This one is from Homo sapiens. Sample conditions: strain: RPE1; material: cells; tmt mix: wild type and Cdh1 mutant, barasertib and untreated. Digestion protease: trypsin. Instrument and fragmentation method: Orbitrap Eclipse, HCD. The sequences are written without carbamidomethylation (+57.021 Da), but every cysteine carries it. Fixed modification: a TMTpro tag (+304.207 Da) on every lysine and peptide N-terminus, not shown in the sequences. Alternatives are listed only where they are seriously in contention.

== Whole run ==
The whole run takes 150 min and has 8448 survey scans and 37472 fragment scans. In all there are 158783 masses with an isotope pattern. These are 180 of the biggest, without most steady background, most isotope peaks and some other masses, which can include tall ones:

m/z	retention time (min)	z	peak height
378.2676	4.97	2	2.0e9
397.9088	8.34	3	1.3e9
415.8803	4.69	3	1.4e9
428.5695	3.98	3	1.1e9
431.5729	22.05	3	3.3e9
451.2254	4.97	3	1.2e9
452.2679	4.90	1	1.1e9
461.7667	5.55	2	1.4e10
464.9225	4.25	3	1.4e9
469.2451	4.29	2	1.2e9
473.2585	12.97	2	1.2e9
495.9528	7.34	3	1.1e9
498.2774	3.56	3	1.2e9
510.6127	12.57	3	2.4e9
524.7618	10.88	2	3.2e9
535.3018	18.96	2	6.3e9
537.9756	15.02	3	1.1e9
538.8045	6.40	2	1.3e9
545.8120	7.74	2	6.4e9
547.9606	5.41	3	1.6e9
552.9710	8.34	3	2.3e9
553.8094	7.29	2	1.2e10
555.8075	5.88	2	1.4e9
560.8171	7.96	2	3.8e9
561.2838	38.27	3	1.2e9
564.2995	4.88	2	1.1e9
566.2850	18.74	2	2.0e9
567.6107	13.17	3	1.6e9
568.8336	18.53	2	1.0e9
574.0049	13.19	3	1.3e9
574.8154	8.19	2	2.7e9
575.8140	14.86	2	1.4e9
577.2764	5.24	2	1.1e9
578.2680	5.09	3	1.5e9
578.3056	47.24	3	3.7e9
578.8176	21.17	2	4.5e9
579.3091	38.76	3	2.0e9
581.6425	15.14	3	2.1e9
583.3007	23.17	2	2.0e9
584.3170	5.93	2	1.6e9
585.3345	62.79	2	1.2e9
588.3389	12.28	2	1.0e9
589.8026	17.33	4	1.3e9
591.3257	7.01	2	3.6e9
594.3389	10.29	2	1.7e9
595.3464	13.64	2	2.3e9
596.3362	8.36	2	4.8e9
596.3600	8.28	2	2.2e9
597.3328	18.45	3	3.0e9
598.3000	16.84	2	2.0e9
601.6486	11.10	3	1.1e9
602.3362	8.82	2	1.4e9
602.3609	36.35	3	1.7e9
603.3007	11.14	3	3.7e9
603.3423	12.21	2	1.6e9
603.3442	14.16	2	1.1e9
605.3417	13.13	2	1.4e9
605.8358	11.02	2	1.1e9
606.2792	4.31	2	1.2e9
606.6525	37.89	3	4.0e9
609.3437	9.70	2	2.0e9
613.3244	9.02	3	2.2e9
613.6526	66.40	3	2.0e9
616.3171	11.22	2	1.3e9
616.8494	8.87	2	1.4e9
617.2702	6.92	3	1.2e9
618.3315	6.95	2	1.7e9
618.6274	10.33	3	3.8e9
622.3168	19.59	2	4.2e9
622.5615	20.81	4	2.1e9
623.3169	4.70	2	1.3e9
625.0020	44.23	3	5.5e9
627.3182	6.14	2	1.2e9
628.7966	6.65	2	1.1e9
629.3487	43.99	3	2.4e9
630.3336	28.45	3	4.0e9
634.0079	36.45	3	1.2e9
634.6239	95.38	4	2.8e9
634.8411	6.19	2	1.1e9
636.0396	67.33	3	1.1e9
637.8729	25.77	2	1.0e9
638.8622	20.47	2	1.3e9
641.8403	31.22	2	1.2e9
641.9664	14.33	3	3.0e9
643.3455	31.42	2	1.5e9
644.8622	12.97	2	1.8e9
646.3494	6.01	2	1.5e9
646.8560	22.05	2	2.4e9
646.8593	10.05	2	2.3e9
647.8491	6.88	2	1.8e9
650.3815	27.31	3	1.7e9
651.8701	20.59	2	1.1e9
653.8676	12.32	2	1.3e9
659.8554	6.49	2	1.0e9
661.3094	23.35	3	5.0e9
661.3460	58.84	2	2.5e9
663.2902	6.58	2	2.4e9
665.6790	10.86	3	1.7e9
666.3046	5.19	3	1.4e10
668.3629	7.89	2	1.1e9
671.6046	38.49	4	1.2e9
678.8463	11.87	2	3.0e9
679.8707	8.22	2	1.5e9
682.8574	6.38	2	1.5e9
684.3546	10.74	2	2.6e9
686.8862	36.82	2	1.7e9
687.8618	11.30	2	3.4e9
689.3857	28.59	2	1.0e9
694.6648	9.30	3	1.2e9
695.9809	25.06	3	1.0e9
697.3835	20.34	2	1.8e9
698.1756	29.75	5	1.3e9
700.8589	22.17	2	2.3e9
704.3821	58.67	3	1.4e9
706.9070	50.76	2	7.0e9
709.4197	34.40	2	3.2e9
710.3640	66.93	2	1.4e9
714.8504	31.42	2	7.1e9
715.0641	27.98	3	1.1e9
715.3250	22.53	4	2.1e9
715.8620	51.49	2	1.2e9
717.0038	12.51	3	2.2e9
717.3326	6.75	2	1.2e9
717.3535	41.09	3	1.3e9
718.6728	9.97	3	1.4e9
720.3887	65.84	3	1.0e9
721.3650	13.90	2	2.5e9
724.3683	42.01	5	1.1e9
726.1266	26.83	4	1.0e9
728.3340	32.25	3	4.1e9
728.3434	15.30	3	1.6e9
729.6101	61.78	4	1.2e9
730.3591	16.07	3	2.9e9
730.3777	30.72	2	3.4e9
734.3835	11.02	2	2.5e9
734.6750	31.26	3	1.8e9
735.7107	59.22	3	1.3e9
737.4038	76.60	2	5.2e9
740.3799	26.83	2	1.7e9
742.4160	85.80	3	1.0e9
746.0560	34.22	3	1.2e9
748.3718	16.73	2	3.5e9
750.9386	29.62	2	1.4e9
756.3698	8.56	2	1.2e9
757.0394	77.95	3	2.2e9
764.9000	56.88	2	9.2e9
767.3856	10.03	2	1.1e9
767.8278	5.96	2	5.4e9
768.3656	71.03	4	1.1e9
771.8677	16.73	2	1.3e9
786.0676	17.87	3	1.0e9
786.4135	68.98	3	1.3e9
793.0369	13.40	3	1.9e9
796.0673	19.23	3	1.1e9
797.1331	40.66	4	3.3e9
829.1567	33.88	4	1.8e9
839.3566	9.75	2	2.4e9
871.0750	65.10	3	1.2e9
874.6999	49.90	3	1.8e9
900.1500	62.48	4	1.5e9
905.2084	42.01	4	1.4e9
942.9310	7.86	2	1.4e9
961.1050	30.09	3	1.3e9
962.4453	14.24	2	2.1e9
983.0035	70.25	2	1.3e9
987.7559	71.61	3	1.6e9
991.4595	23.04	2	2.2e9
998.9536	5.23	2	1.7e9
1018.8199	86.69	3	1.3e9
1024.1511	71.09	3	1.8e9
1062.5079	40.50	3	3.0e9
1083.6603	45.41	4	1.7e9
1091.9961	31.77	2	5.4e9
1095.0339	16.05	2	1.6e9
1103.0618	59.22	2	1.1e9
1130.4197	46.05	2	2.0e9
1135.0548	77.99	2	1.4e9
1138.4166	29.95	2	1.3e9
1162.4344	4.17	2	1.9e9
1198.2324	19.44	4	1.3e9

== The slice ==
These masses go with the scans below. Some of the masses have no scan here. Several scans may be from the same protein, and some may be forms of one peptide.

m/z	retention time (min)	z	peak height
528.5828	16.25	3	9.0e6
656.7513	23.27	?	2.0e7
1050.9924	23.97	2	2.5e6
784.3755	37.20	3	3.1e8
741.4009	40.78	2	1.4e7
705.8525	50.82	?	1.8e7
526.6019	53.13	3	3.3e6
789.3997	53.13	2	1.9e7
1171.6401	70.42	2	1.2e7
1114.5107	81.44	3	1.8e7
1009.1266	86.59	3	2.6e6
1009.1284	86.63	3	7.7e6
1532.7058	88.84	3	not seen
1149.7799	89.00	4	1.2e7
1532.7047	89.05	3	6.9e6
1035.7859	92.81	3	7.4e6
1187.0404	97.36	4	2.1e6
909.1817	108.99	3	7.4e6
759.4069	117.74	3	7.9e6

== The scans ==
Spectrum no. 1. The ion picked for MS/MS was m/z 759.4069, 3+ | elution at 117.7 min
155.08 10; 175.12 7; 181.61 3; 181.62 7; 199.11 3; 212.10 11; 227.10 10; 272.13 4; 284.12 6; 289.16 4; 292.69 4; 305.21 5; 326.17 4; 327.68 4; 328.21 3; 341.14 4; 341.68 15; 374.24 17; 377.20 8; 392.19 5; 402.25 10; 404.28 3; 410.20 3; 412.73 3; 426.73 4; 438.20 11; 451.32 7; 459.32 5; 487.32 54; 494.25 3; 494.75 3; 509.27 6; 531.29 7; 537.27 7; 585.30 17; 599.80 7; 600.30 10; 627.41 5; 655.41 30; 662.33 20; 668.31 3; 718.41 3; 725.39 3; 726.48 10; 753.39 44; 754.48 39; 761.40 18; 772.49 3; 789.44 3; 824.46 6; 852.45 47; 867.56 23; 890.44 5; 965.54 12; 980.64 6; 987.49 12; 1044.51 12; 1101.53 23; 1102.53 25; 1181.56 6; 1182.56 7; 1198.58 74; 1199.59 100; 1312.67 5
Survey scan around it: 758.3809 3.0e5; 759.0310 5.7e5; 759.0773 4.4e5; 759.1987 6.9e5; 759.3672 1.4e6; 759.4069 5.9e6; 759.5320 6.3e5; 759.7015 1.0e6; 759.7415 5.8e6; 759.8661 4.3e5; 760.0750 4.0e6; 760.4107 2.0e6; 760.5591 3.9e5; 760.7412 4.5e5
Peak assignments:
m/z 175.12: y1
m/z 289.16: y2
m/z 402.25: y3
m/z 531.29: y4
m/z 662.33: y5
m/z 761.40: y6
m/z 890.44: y7
m/z 987.49: y8
m/z 494.25: y8++
m/z 1044.51: y9
m/z 1101.53: y10
m/z 1198.58: y11
m/z 599.80: y11++
m/z 585.30: b2
m/z 753.39: b4
m/z 852.45: b5
m/z 965.54: b6
m/z 272.13: y2-NH3
m/z 1181.56: y11-NH3
m/z 487.32: b2-H3PO4
m/z 655.41: b4-H3PO4
m/z 754.48: b5-H3PO4
m/z 867.56: b6-H3PO4
m/z 980.64: b7-H3PO4
m/z 725.39: a4
m/z 824.46: a5
m/z 155.08: int. PG
m/z 199.11: int. PE-CO
m/z 212.10: int. PGG
m/z 227.10: int. PE
m/z 284.12: int. GPE
m/z 326.17: int. PEV
m/z 341.14: int. GGPE
m/z 438.20: int. PGGPE
m/z 537.27: int. PGGPEV
m/z 305.21: tag ion
m/z 494.75: y8++ 13C
m/z 600.30: y11++ 13C
m/z 1102.53: y10 13C
m/z 1182.56: y11-NH3 13C
m/z 1199.59: y11 13C
Best hit: S(ph)LPAVLLPGGPEVMELNR
Conf.: very high
Close rivals: none close
Source protein: Rho guanine nucleotide exchange factor 28 (ARHGEF28, Q8N1W1)

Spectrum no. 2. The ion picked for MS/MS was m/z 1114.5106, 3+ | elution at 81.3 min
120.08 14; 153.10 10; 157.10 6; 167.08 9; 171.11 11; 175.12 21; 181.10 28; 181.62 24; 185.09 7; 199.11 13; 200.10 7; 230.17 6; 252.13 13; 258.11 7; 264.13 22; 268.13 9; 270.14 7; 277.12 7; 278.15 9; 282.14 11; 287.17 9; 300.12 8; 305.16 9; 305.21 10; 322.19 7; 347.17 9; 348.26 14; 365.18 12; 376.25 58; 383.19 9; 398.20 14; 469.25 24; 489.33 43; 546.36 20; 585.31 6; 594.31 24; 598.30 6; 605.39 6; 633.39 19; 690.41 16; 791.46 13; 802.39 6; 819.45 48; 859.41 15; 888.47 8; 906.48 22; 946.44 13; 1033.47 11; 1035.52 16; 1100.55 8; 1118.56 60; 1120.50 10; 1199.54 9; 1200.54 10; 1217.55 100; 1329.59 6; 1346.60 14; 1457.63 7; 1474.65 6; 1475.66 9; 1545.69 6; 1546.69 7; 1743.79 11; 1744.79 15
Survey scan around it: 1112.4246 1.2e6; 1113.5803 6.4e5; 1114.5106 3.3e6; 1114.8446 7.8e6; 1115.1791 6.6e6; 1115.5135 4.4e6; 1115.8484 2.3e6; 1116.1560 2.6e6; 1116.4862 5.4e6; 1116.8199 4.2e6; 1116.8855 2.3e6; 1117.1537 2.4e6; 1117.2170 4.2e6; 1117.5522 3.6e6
Peak assignments:
m/z 175.12: y1
m/z 322.19: y2
m/z 469.25: y3
m/z 598.30: y4
m/z 802.39: y6
m/z 859.41: y7
m/z 946.44: y8
m/z 1033.47: y9
m/z 1120.50: y10
m/z 1217.55: y11
m/z 1346.60: y12
m/z 1474.65: y13
m/z 1545.69: y14
m/z 1743.79: y16
m/z 376.25: b1
m/z 489.33: b2
m/z 546.36: b3
m/z 633.39: b4
m/z 690.41: b5
m/z 819.45: b6
m/z 906.48: b7
m/z 1035.52: b8
m/z 305.16: y2-NH3
m/z 1199.54: y11-H2O
m/z 1200.54: y11-NH3
m/z 1457.63: y13-NH3
m/z 888.47: b7-H2O
m/z 1118.56: b9-H3PO4
m/z 348.26: a1
m/z 605.39: a4
m/z 791.46: a6
m/z 157.10: int. PS-CO
m/z 167.08: int. PS-H2O
m/z 171.11: int. IG
m/z 181.10: int. TP-H2O
m/z 185.09: int. PS
m/z 199.11: int. TP
m/z 200.10: int. AQ
m/z 252.13: int. PTA-H2O
m/z 258.11: int. QE
m/z 264.13: int. PPS-H2O
m/z 270.14: int. PTA
m/z 277.12: int. FE
m/z 282.14: int. PPS
m/z 383.19: int. PPST
m/z 398.20: int. PTAQ
m/z 120.08: immonium F
m/z 305.21: tag ion
m/z 1475.66: y13 13C
m/z 1546.69: y14 13C
m/z 1744.79: y16 13C
Best hit: AIGSGESET(ph)PPSTPTAQEPSSSGGFEFFR
Conf.: moderate
Close rivals: AIGSGESETPPST(ph)PTAQEPSSSGGFEFFR [very low]; AIGSGESETPPS(ph)TPTAQEPSSSGGFEFFR [very low]
Too few site-determining ions to place the modification firmly.
Source protein: Guanine nucleotide exchange factor subunit RIC1 (RIC1, Q4ADV7)

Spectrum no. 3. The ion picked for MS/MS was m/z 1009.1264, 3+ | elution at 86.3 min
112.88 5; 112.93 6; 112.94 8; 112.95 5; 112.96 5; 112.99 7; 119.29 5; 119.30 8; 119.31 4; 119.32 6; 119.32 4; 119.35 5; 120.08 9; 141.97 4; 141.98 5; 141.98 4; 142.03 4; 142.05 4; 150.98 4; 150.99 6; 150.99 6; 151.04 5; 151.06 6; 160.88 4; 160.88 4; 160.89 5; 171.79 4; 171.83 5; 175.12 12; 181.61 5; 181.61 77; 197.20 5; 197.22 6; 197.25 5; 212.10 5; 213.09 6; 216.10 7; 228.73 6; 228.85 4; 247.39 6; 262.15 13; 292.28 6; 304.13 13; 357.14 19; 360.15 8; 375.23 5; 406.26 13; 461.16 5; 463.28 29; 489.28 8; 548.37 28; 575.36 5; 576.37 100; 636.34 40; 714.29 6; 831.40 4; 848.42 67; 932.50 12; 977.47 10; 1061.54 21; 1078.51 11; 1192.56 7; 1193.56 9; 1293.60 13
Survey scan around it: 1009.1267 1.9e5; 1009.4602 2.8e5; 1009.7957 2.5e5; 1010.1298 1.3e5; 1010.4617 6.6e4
Peak assignments:
m/z 175.12: y1
m/z 262.15: y2
m/z 375.23: y3
m/z 489.28: y4
m/z 636.34: y5
m/z 848.42: y7
m/z 977.47: y8
m/z 1078.51: y9
m/z 1192.56: y10
m/z 1293.60: y11
m/z 406.26: b1
m/z 463.28: b2
m/z 576.37: b3
m/z 932.50: b7
m/z 1061.54: b8
m/z 831.40: y7-NH3
m/z 548.37: a3
m/z 213.09: int. PD
m/z 216.10: int. TN
m/z 357.14: int. PSGD
m/z 360.15: int. PDF
m/z 120.08: immonium F
m/z 1193.56: y10 13C
Best hit: TGIPSGDELDS(ph)FETNTEPDFNISR
Conf.: very high
Close rivals: none close
Source protein: Rho guanine nucleotide exchange factor 28 (ARHGEF28, Q8N1W1)

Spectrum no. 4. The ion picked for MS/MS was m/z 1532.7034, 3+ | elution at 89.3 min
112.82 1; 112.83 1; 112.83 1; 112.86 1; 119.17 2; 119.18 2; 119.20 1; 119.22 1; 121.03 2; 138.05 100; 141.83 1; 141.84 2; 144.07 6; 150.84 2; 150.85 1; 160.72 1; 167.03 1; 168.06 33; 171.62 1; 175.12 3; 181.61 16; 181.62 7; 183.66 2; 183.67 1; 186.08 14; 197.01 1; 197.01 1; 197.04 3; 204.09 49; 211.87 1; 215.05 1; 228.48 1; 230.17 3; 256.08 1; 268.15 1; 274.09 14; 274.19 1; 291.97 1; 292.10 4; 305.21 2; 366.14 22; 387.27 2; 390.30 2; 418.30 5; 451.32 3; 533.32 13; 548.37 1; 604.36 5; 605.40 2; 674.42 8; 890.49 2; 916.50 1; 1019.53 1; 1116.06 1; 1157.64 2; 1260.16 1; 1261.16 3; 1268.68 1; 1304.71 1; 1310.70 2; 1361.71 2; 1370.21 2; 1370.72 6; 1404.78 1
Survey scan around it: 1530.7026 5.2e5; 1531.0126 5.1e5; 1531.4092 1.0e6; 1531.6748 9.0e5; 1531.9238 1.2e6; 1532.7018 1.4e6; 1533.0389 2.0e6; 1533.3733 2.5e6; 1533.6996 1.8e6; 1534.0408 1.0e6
Peak assignments:
m/z 175.12: y1
m/z 274.19: y2
m/z 387.27: y3
m/z 674.42: y6
m/z 890.49: y8
m/z 1019.53: y9
m/z 418.30: b1
m/z 533.32: b2
m/z 604.36: b3
m/z 916.50: b6
m/z 1157.64: b8
m/z 1304.71: b9
m/z 1361.71: y12-H2O
m/z 390.30: a1
m/z 138.05: ox HexNAc fragment
m/z 144.07: ox HexNAc fragment
m/z 168.06: ox HexNAc-2H2O
m/z 186.08: ox HexNAc-H2O
m/z 204.09: ox HexNAc
m/z 274.09: ox NeuAc-H2O
m/z 292.10: ox NeuAc
m/z 366.14: ox HexHexNAc
m/z 1268.68: Y0++
m/z 1370.21: Y1++
m/z 305.21: tag ion
m/z 1370.72: Y1++ 13C
Best hit: LDAPTNLQFVNETDSTVLVR, glycosylated (about 2060 Da of glycan, composition uncertain)
Conf.: high
Close rivals: none close
Source protein: Fibronectin (FN1, P02751)

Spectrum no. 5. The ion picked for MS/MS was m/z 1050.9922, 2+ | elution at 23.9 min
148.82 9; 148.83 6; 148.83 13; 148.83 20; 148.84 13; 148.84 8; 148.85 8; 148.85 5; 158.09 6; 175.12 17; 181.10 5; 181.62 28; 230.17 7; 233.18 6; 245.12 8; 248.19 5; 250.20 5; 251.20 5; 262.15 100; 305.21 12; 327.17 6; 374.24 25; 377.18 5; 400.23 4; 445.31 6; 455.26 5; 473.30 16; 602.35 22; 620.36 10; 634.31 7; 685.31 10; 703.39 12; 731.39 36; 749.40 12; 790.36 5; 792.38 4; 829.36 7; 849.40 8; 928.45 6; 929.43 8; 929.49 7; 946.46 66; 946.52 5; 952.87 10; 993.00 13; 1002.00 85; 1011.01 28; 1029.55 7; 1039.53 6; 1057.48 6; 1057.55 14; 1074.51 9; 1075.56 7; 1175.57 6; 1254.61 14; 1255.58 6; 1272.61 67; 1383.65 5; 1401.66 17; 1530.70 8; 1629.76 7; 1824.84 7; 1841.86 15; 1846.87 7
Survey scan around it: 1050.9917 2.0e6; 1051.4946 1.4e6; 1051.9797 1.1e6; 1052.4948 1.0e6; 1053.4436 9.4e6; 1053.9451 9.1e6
Peak assignments:
m/z 175.12: y1
m/z 262.15: y2
m/z 377.18: y3
m/z 634.31: y6
m/z 792.38: y8
m/z 849.40: y9
m/z 946.46: y10
m/z 1074.51: y11
m/z 1175.57: y12
m/z 1272.61: y13
m/z 1401.66: y14
m/z 1530.70: y15
m/z 1629.76: y16
m/z 829.36: b4
m/z 158.09: y1-NH3
m/z 245.12: y2-NH3
m/z 928.45: y10-H2O
m/z 929.43: y10-NH3
m/z 1057.48: y11-NH3
m/z 1254.61: y13-H2O
m/z 1255.58: y13-NH3
m/z 1383.65: y14-H2O
m/z 473.30: b2-H3PO4
m/z 602.35: b3-H3PO4
m/z 731.39: b4-H3PO4
m/z 929.49: b6-H3PO4
m/z 1057.55: b7-H3PO4
m/z 1002.00: precursor-H3PO4++
m/z 327.17: int. PTQ
m/z 305.21: tag ion
Best hit: S(ph)VEEPTQPGGTGLSDSR
Conf.: very high
Close rivals: none close
Source protein: Kinesin light chain 2 (KLC2, Q9H0B6)

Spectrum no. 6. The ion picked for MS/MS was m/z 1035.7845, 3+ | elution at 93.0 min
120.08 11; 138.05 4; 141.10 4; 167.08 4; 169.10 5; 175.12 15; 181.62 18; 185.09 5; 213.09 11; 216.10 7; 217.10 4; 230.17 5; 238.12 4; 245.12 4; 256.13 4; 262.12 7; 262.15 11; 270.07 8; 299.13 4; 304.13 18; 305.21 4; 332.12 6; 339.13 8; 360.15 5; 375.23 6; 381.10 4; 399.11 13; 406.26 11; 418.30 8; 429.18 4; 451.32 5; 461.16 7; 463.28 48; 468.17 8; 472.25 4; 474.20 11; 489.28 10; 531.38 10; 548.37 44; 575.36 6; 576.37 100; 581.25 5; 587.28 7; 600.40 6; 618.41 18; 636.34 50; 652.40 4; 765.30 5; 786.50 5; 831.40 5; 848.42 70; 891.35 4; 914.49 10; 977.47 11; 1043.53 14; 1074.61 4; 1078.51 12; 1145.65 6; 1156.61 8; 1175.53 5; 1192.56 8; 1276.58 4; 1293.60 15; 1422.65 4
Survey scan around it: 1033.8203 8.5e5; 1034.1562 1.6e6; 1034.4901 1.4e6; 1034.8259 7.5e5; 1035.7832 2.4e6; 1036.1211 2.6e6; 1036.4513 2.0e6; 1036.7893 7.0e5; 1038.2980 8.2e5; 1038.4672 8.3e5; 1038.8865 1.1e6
Against scan 3, the neutral mass is about 79.97 Da heavier. Shared peaks include scan 3's y3, y4, y5, y7, y8, y9, y10 and y11.
Peak assignments:
m/z 175.12: y1
m/z 262.15: y2
m/z 375.23: y3
m/z 489.28: y4
m/z 636.34: y5
m/z 848.42: y7
m/z 977.47: y8
m/z 1078.51: y9
m/z 1192.56: y10
m/z 1293.60: y11
m/z 1422.65: y12
m/z 406.26: b1
m/z 463.28: b2
m/z 576.37: b3
m/z 245.12: y2-NH3
m/z 472.25: y4-NH3
m/z 831.40: y7-NH3
m/z 1175.53: y10-NH3
m/z 1276.58: y11-NH3
m/z 914.49: b7-H3PO4
m/z 1043.53: b8-H3PO4
m/z 1156.61: b9-H3PO4
m/z 548.37: a3
m/z 185.09: int. PD-CO
m/z 213.09: int. PD
m/z 216.10: int. TN
m/z 262.12: int. FN
m/z 360.15: int. PDF
m/z 474.20: int. PDFN
m/z 587.28: int. PDFNI
m/z 120.08: immonium F
m/z 305.21: tag ion
Best hit: TGIPS(ph)GDELDS(ph)FETNTEPDFNISR
Conf.: very high
Close rivals: none close
Source protein: Rho guanine nucleotide exchange factor 28 (ARHGEF28, Q8N1W1)

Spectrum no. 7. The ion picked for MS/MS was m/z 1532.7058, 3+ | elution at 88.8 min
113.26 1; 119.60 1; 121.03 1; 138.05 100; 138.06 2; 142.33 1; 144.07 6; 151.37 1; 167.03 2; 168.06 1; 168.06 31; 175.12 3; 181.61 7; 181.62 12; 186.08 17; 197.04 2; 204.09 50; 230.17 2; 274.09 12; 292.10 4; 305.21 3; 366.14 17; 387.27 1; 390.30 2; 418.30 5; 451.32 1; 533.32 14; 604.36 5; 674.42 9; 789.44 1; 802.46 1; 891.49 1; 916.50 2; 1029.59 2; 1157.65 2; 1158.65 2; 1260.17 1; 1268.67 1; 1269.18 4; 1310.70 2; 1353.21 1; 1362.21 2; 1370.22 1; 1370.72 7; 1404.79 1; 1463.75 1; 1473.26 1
Peak assignments:
m/z 175.12: y1
m/z 387.27: y3
m/z 674.42: y6
m/z 789.44: y7
m/z 418.30: b1
m/z 533.32: b2
m/z 604.36: b3
m/z 802.46: b5
m/z 916.50: b6
m/z 1029.59: b7
m/z 1157.65: b8
m/z 390.30: a1
m/z 138.05: ox HexNAc fragment
m/z 144.07: ox HexNAc fragment
m/z 168.06: ox HexNAc-2H2O
m/z 186.08: ox HexNAc-H2O
m/z 204.09: ox HexNAc
m/z 274.09: ox NeuAc-H2O
m/z 292.10: ox NeuAc
m/z 366.14: ox HexHexNAc
m/z 1268.67: Y0++
m/z 1370.22: Y1++
m/z 305.21: tag ion
m/z 1158.65: b8 13C
m/z 1269.18: Y0++ 13C
Best hit: LDAPTNLQFVNETDSTVLVR, glycosylated (about 2060 Da of glycan, composition uncertain)
Conf.: high
Close rivals: none close
Source protein: Fibronectin (FN1, P02751)

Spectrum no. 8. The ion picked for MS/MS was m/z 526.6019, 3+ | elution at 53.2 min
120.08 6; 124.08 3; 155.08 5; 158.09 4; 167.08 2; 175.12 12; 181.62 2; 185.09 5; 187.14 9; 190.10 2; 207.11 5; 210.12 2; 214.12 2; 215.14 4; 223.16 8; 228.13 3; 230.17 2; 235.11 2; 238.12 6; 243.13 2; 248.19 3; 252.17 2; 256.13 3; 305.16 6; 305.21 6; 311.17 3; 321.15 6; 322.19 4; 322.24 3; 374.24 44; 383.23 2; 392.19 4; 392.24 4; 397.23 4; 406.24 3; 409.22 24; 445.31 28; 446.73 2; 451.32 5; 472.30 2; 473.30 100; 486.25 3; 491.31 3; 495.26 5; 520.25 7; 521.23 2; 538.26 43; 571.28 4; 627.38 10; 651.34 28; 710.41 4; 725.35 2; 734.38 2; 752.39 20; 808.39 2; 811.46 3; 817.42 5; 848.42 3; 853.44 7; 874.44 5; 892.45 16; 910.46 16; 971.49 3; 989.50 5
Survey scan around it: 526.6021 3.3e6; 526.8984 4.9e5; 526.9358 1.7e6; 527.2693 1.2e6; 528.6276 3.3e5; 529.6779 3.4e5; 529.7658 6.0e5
Peak assignments:
m/z 175.12: y1
m/z 322.19: y2
m/z 409.22: y3
m/z 538.26: y4
m/z 651.34: y5
m/z 752.39: y6
m/z 853.44: y7
m/z 910.46: y8
m/z 571.28: b2
m/z 725.35: b4
m/z 158.09: y1-NH3
m/z 305.16: y2-NH3
m/z 392.19: y3-NH3
m/z 520.25: y4-H2O
m/z 521.23: y4-NH3
m/z 734.38: y6-H2O
m/z 892.45: y8-H2O
m/z 446.73: y8-H2O++
m/z 989.50: y9-H2O
m/z 495.26: y9-H2O++
m/z 473.30: b2-H3PO4
m/z 627.38: b4-H3PO4
m/z 808.39: b5-H2O
m/z 155.08: int. PG
m/z 187.14: int. TL-CO
m/z 207.11: int. SF-CO
m/z 215.14: int. TL
m/z 235.11: int. SF
m/z 238.12: int. PGT-H2O
m/z 243.13: int. LE
m/z 256.13: int. PGT
m/z 120.08: immonium F
m/z 305.21: tag ion
Best hit: S(ph)VPGTTLESFR
Conf.: very high
Close rivals: none close
Source protein: Rho guanine nucleotide exchange factor 28 (ARHGEF28, Q8N1W1)

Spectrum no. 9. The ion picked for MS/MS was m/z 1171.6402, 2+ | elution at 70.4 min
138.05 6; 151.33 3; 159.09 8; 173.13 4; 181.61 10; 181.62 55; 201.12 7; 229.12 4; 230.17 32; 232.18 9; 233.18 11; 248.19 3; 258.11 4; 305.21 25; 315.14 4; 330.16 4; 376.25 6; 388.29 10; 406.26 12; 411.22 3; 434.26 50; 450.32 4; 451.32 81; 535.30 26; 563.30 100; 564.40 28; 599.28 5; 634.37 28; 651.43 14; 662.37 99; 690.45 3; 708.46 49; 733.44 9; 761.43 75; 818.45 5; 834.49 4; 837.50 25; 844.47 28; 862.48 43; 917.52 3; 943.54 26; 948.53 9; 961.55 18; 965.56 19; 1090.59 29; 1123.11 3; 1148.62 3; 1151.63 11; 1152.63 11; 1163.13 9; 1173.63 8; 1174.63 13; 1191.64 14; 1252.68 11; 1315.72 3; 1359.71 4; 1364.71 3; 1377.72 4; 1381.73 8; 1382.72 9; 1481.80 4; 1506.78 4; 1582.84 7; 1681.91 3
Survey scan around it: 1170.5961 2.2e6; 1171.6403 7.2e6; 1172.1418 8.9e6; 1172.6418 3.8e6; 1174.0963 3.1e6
Peak assignments:
m/z 451.32: y1
m/z 564.40: y2
m/z 651.43: y3
m/z 708.46: y4
m/z 837.50: y5
m/z 965.56: y6
m/z 1151.63: y7
m/z 1252.68: y8
m/z 1381.73: y9
m/z 434.26: b1
m/z 563.30: b2
m/z 662.37: b3
m/z 761.43: b4
m/z 862.48: b5
m/z 961.55: b6
m/z 1090.59: b7
m/z 1191.64: b8
m/z 1377.72: b9
m/z 690.45: y4-H2O
m/z 948.53: y6-NH3
m/z 1364.71: y9-NH3
m/z 844.47: b5-H2O
m/z 943.54: b6-H2O
m/z 1173.63: b8-H2O
m/z 1359.71: b9-H2O
m/z 406.26: a1
m/z 535.30: a2
m/z 634.37: a3
m/z 733.44: a4
m/z 834.49: a5
m/z 1163.13: precursor-NH3++
m/z 173.13: int. VT-CO
m/z 201.12: int. VT
m/z 229.12: int. EV
m/z 258.11: int. QE
m/z 315.14: int. WQ
m/z 330.16: int. TVE
m/z 159.09: immonium W
m/z 305.21: tag ion
m/z 1152.63: y7 13C
m/z 1382.72: y9 13C
Best hit: EEVVTVETWQEGSLK
Conf.: very high
Close rivals: none close
Source protein: Glutathione S-transferase P (GSTP1, P09211)

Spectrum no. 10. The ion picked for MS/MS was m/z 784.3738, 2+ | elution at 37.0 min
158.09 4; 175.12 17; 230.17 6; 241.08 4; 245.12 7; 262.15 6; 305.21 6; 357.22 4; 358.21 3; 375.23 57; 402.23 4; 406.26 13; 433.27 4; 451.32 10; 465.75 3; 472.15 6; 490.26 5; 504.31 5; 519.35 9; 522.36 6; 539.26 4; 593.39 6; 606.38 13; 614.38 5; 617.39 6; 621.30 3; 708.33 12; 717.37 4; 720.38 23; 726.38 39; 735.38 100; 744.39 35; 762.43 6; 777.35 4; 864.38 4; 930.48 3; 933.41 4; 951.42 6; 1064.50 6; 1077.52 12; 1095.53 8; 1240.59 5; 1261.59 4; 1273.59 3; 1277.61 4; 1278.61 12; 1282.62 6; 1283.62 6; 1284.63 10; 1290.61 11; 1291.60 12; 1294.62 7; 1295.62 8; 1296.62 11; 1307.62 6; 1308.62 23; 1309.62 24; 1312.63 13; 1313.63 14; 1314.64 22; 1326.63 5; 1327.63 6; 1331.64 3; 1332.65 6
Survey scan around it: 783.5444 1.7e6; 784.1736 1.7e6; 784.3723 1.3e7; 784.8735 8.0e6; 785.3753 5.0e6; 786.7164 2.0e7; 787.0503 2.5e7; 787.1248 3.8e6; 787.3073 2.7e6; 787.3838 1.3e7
Peak assignments:
m/z 175.12: y1
m/z 262.15: y2
m/z 375.23: y3
m/z 490.26: y4
m/z 621.30: y5
m/z 708.33: y6
m/z 406.26: b1
m/z 519.35: b2
m/z 606.38: b3
m/z 158.09: y1-NH3
m/z 245.12: y2-NH3
m/z 357.22: y3-H2O
m/z 358.21: y3-NH3
m/z 777.35: y7-H3PO4
m/z 864.38: y8-H3PO4
m/z 951.42: y9-H3PO4
m/z 1064.50: y10-H3PO4
m/z 762.43: b5-H3PO4
m/z 1095.53: b8-H3PO4
m/z 735.38: precursor-H3PO4++
m/z 305.21: tag ion
Best hit: TLSSS(ph)SMDLSR
Conf.: high
Close rivals: TLSS(ph)SSMDLSR [very low]
Too few site-determining ions to place the modification firmly.
Source protein: Kinesin light chain 2 (KLC2, Q9H0B6)

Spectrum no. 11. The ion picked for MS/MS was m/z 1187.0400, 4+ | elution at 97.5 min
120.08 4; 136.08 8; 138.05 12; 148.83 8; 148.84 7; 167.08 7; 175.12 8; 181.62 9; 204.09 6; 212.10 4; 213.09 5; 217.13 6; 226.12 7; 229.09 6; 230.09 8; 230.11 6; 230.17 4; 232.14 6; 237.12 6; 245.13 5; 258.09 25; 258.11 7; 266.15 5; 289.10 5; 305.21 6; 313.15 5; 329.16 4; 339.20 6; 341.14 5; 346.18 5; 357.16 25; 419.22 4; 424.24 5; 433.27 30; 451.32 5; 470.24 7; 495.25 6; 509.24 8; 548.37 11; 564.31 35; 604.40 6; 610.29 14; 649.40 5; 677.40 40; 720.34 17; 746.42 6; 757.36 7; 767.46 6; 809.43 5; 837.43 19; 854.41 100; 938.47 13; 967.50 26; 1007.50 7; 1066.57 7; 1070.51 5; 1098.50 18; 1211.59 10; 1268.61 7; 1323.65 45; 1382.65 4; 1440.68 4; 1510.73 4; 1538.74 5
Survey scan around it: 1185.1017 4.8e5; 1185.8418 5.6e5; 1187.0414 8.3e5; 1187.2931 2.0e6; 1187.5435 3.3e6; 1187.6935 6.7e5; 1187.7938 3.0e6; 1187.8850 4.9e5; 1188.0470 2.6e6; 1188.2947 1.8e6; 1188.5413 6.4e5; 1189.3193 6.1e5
Peak assignments:
m/z 175.12: y1
m/z 232.14: y2
m/z 509.24: y4
m/z 610.29: y5
m/z 757.36: y6
m/z 854.41: y7
m/z 967.50: y8
m/z 1066.57: y9
m/z 1323.65: y11
m/z 433.27: b1
m/z 564.31: b2
m/z 677.40: b3
m/z 837.43: b4
m/z 938.47: b5
m/z 1098.50: b6
m/z 1211.59: b7
m/z 1268.61: b8
m/z 1382.65: b9
m/z 1538.74: b11
m/z 329.16: y3-NH3
m/z 649.40: a3
m/z 809.43: a4
m/z 1070.51: a6
m/z 212.10: int. TQ-H2O
m/z 217.13: int. PF-CO
m/z 229.09: int. GNG
m/z 230.09: int. PC-CO
m/z 230.11: int. TQ
m/z 245.13: int. PF
m/z 258.09: int. PC
m/z 258.11: int. QE
m/z 289.10: int. CQ
m/z 346.18: int. PFT
m/z 357.16: int. PCV
m/z 470.24: int. PCVL
m/z 120.08: immonium F
m/z 136.08: immonium Y
m/z 305.21: tag ion
Best hit: QMLCTCLGNGVSCQETAVTQTYGGNSNGEPCVLPFTYNGR
Conf.: high
Close rivals: none close
Source protein: Fibronectin (FN1, P02751)

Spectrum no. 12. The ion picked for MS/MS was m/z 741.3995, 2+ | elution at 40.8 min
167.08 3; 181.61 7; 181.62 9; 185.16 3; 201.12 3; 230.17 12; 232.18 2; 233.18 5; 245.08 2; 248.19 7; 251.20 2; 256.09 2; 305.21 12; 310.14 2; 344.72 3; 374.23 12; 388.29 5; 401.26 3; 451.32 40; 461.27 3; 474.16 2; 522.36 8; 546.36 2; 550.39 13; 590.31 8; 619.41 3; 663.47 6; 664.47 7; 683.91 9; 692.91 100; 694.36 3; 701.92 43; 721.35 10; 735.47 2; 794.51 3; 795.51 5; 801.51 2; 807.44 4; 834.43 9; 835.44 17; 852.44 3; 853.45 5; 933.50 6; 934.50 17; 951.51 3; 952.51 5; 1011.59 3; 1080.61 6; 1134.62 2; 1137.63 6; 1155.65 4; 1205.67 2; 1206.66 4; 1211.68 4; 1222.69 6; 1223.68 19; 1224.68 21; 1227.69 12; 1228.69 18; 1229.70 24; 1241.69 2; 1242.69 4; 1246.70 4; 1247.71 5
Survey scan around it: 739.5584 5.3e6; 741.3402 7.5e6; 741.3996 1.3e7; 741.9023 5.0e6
Peak assignments:
m/z 451.32: y1
m/z 550.39: y2
m/z 663.47: y3
m/z 794.51: y4
m/z 461.27: b2-H3PO4
m/z 590.31: b3-H3PO4
m/z 721.35: b4-H3PO4
m/z 834.43: b5-H3PO4
m/z 933.50: b6-H3PO4
m/z 305.21: tag ion
Best hit: S(ph)SEMLVK
Conf.: high
Close rivals: SS(ph)EMLVK [very low]
Too few site-determining ions to place the modification firmly.
Source protein: Kinesin light chain 2 (KLC2, Q9H0B6)

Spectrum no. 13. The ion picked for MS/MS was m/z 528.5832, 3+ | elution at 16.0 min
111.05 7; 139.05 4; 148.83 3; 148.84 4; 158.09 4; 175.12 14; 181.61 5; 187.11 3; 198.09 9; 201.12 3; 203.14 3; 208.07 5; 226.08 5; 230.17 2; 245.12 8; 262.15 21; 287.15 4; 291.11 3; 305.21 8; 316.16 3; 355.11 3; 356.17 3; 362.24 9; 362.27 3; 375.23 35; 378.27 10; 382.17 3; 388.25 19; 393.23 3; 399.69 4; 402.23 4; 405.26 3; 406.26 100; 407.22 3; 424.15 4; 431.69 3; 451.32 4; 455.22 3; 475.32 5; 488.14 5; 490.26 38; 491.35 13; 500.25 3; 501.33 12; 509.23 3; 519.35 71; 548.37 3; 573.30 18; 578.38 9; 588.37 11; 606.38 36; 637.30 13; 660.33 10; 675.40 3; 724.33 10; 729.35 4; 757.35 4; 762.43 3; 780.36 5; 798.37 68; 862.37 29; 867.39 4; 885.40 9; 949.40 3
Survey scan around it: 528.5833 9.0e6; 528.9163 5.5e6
Against scan 10, the neutral mass is about 15.99 Da heavier. The peaks in common include that scan's b1, b2, b3, y1, y2, y3 and y4. Moved by the same mass: that scan's y5 to 637.30, y6 to 724.33.
Peak assignments:
m/z 175.12: y1
m/z 262.15: y2
m/z 375.23: y3
m/z 490.26: y4
m/z 637.30: y5
m/z 724.33: y6
m/z 406.26: b1
m/z 519.35: b2
m/z 606.38: b3
m/z 158.09: y1-NH3
m/z 245.12: y2-NH3
m/z 573.30: y5-CH4SO
m/z 660.33: y6-CH4SO
m/z 501.33: b2-H2O
m/z 588.37: b3-H2O
m/z 675.40: b4-H2O
m/z 762.43: b5-H3PO4
m/z 378.27: a1
m/z 491.35: a2
m/z 578.38: a3
m/z 201.12: int. LS
m/z 305.21: tag ion
Best hit: TLSSS(ph)SM(ox)DLSR
Conf.: moderate
Close rivals: TLSS(ph)SSM(ox)DLSR [very low]; TLS(ph)SSSM(ox)DLSR [very low]
Too few site-determining ions to place the modification firmly.
Source protein: Kinesin light chain 2 (KLC2, Q9H0B6)

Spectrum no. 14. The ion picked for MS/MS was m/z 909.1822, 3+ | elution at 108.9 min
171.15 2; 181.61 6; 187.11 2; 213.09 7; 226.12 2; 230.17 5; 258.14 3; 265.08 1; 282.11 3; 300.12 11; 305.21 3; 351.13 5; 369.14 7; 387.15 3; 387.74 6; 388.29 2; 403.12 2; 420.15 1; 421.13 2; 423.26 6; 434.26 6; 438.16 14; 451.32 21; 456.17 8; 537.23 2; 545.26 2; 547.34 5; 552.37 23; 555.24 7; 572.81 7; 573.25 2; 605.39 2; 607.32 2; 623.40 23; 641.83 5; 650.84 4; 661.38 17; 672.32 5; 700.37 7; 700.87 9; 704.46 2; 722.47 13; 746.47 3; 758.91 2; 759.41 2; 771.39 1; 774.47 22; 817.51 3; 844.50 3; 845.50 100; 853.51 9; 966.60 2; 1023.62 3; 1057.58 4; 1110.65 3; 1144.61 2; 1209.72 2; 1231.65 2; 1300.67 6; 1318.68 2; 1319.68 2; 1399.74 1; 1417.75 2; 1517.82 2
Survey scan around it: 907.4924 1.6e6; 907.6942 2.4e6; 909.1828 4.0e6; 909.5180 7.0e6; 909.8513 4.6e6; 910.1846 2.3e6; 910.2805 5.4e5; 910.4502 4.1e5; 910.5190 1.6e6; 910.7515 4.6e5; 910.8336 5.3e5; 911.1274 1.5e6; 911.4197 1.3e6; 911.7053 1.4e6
Peak assignments:
m/z 451.32: y1
m/z 552.37: y2
m/z 623.40: y3
m/z 722.47: y4
m/z 853.51: y5
m/z 966.60: y6
m/z 1023.62: y7
m/z 1110.65: y8
m/z 1209.72: y9
m/z 434.26: b1
m/z 547.34: b2
m/z 661.38: b3
m/z 774.47: b4
m/z 845.50: b5
m/z 1057.58: b7
m/z 1144.61: b8
m/z 1231.65: b9
m/z 1318.68: b10
m/z 1417.75: b11
m/z 605.39: y3-H2O
m/z 704.46: y4-H2O
m/z 1300.67: b10-H2O
m/z 1399.74: b11-H2O
m/z 746.47: a4
m/z 817.51: a5
m/z 187.11: int. SV
m/z 213.09: int. PD
m/z 258.14: int. SGL
m/z 282.11: int. PDS-H2O
m/z 300.12: int. PDS
m/z 387.15: int. PDSS
m/z 573.25: int. PDSSSV
m/z 305.21: tag ion
m/z 1319.68: b10 13C
Best hit: EINLAPDSSSVVVSGLMVATK
Conf.: very high
Close rivals: none close
Source protein: Fibronectin (FN1, P02751)

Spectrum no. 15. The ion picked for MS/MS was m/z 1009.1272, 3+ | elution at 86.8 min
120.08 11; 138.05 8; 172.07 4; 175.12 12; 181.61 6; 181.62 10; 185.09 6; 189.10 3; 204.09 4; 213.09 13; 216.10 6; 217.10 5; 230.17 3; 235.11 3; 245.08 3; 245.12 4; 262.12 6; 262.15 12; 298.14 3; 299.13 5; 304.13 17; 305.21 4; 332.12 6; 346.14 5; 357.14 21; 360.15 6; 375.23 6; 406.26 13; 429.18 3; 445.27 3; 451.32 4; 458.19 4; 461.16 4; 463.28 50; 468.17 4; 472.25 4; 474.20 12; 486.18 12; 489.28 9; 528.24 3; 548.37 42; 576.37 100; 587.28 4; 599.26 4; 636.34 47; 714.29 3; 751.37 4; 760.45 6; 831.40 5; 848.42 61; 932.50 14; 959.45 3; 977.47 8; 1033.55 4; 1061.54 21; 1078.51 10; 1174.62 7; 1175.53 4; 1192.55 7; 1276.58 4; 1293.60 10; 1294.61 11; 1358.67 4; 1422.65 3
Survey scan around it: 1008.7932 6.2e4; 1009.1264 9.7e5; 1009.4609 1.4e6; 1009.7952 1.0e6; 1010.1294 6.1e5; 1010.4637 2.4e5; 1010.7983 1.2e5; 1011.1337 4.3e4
The same precursor as scan 3 and at about the same time. Shared peaks include that scan's y3, y4, y5, y7, y8, y9, y10 and y11.
Peak assignments:
m/z 175.12: y1
m/z 262.15: y2
m/z 375.23: y3
m/z 489.28: y4
m/z 636.34: y5
m/z 751.37: y6
m/z 848.42: y7
m/z 977.47: y8
m/z 1078.51: y9
m/z 1192.55: y10
m/z 1293.60: y11
m/z 1422.65: y12
m/z 406.26: b1
m/z 463.28: b2
m/z 576.37: b3
m/z 760.45: b5
m/z 932.50: b7
m/z 1061.54: b8
m/z 1174.62: b9
m/z 245.12: y2-NH3
m/z 472.25: y4-NH3
m/z 831.40: y7-NH3
m/z 959.45: y8-H2O
m/z 1175.53: y10-NH3
m/z 1276.58: y11-NH3
m/z 445.27: b2-H2O
m/z 1358.67: b11-H3PO4
m/z 548.37: a3
m/z 1033.55: a8
m/z 185.09: int. PS
m/z 213.09: int. PD
m/z 216.10: int. TN
m/z 245.08: int. DE
m/z 262.12: int. FN
m/z 357.14: int. PSGD
m/z 360.15: int. PDF
m/z 474.20: int. PDFN
m/z 486.18: int. PSGDE
m/z 587.28: int. PDFNI
m/z 599.26: int. PSGDEL
m/z 120.08: immonium F
m/z 305.21: tag ion
m/z 1294.61: y11 13C
Best hit: TGIPSGDELDS(ph)FETNTEPDFNISR
Conf.: very high
Close rivals: none close
Source protein: Rho guanine nucleotide exchange factor 28 (ARHGEF28, Q8N1W1)

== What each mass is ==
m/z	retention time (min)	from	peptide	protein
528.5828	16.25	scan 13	TLSSS(ph)SM(ox)DLSR (site uncertain)	KLC2
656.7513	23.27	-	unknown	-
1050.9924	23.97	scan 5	S(ph)VEEPTQPGGTGLSDSR	KLC2
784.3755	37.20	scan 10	TLSSS(ph)SMDLSR (site uncertain)	KLC2
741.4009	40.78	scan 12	S(ph)SEMLVK (site uncertain)	KLC2
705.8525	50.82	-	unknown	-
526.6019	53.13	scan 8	S(ph)VPGTTLESFR	ARHGEF28
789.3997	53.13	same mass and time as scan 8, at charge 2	S(ph)VPGTTLESFR	ARHGEF28
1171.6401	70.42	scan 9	EEVVTVETWQEGSLK	GSTP1
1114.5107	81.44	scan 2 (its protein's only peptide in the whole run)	AIGSGESET(ph)PPSTPTAQEPSSSGGFEFFR (site uncertain)	RIC1 (rests on one peptide)
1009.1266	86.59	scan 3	TGIPSGDELDS(ph)FETNTEPDFNISR	ARHGEF28
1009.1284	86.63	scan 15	TGIPSGDELDS(ph)FETNTEPDFNISR	ARHGEF28
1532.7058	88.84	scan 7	LDAPTNLQFVNETDSTVLVR carrying about 2060 Da of N-glycan of unsettled composition	FN1
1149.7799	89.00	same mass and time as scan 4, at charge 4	LDAPTNLQFVNETDSTVLVR with an N-glycan of about 2060 Da, composition not settled	FN1
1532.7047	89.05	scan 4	LDAPTNLQFVNETDSTVLVR carrying about 2060 Da of N-glycan of unsettled composition	FN1
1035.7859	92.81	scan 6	TGIPS(ph)GDELDS(ph)FETNTEPDFNISR	ARHGEF28
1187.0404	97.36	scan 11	QMLCTCLGNGVSCQETAVTQTYGGNSNGEPCVLPFTYNGR	FN1
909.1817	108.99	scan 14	EINLAPDSSSVVVSGLMVATK	FN1
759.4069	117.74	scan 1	S(ph)LPAVLLPGGPEVMELNR	ARHGEF28

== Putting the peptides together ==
- Scans 1, 3, 6, 8 and 15: 3 peptides of Rho guanine nucleotide exchange factor 28 (ARHGEF28, Q8N1W1). These scans cover residues 509-532, 758-768 and 1538-1555 of its 1705 residues.
- Scans 4, 7, 11 and 14: 3 peptides of Fibronectin (FN1, P02751). These scans cover residues 330-369, 997-1016 and 1858-1878 of its 2477 residues.
- Scans 5, 10, 12 and 13: 3 peptides of Kinesin light chain 2 (KLC2, Q9H0B6). These scans cover residues 556-562 and 589-616 of its 622 residues.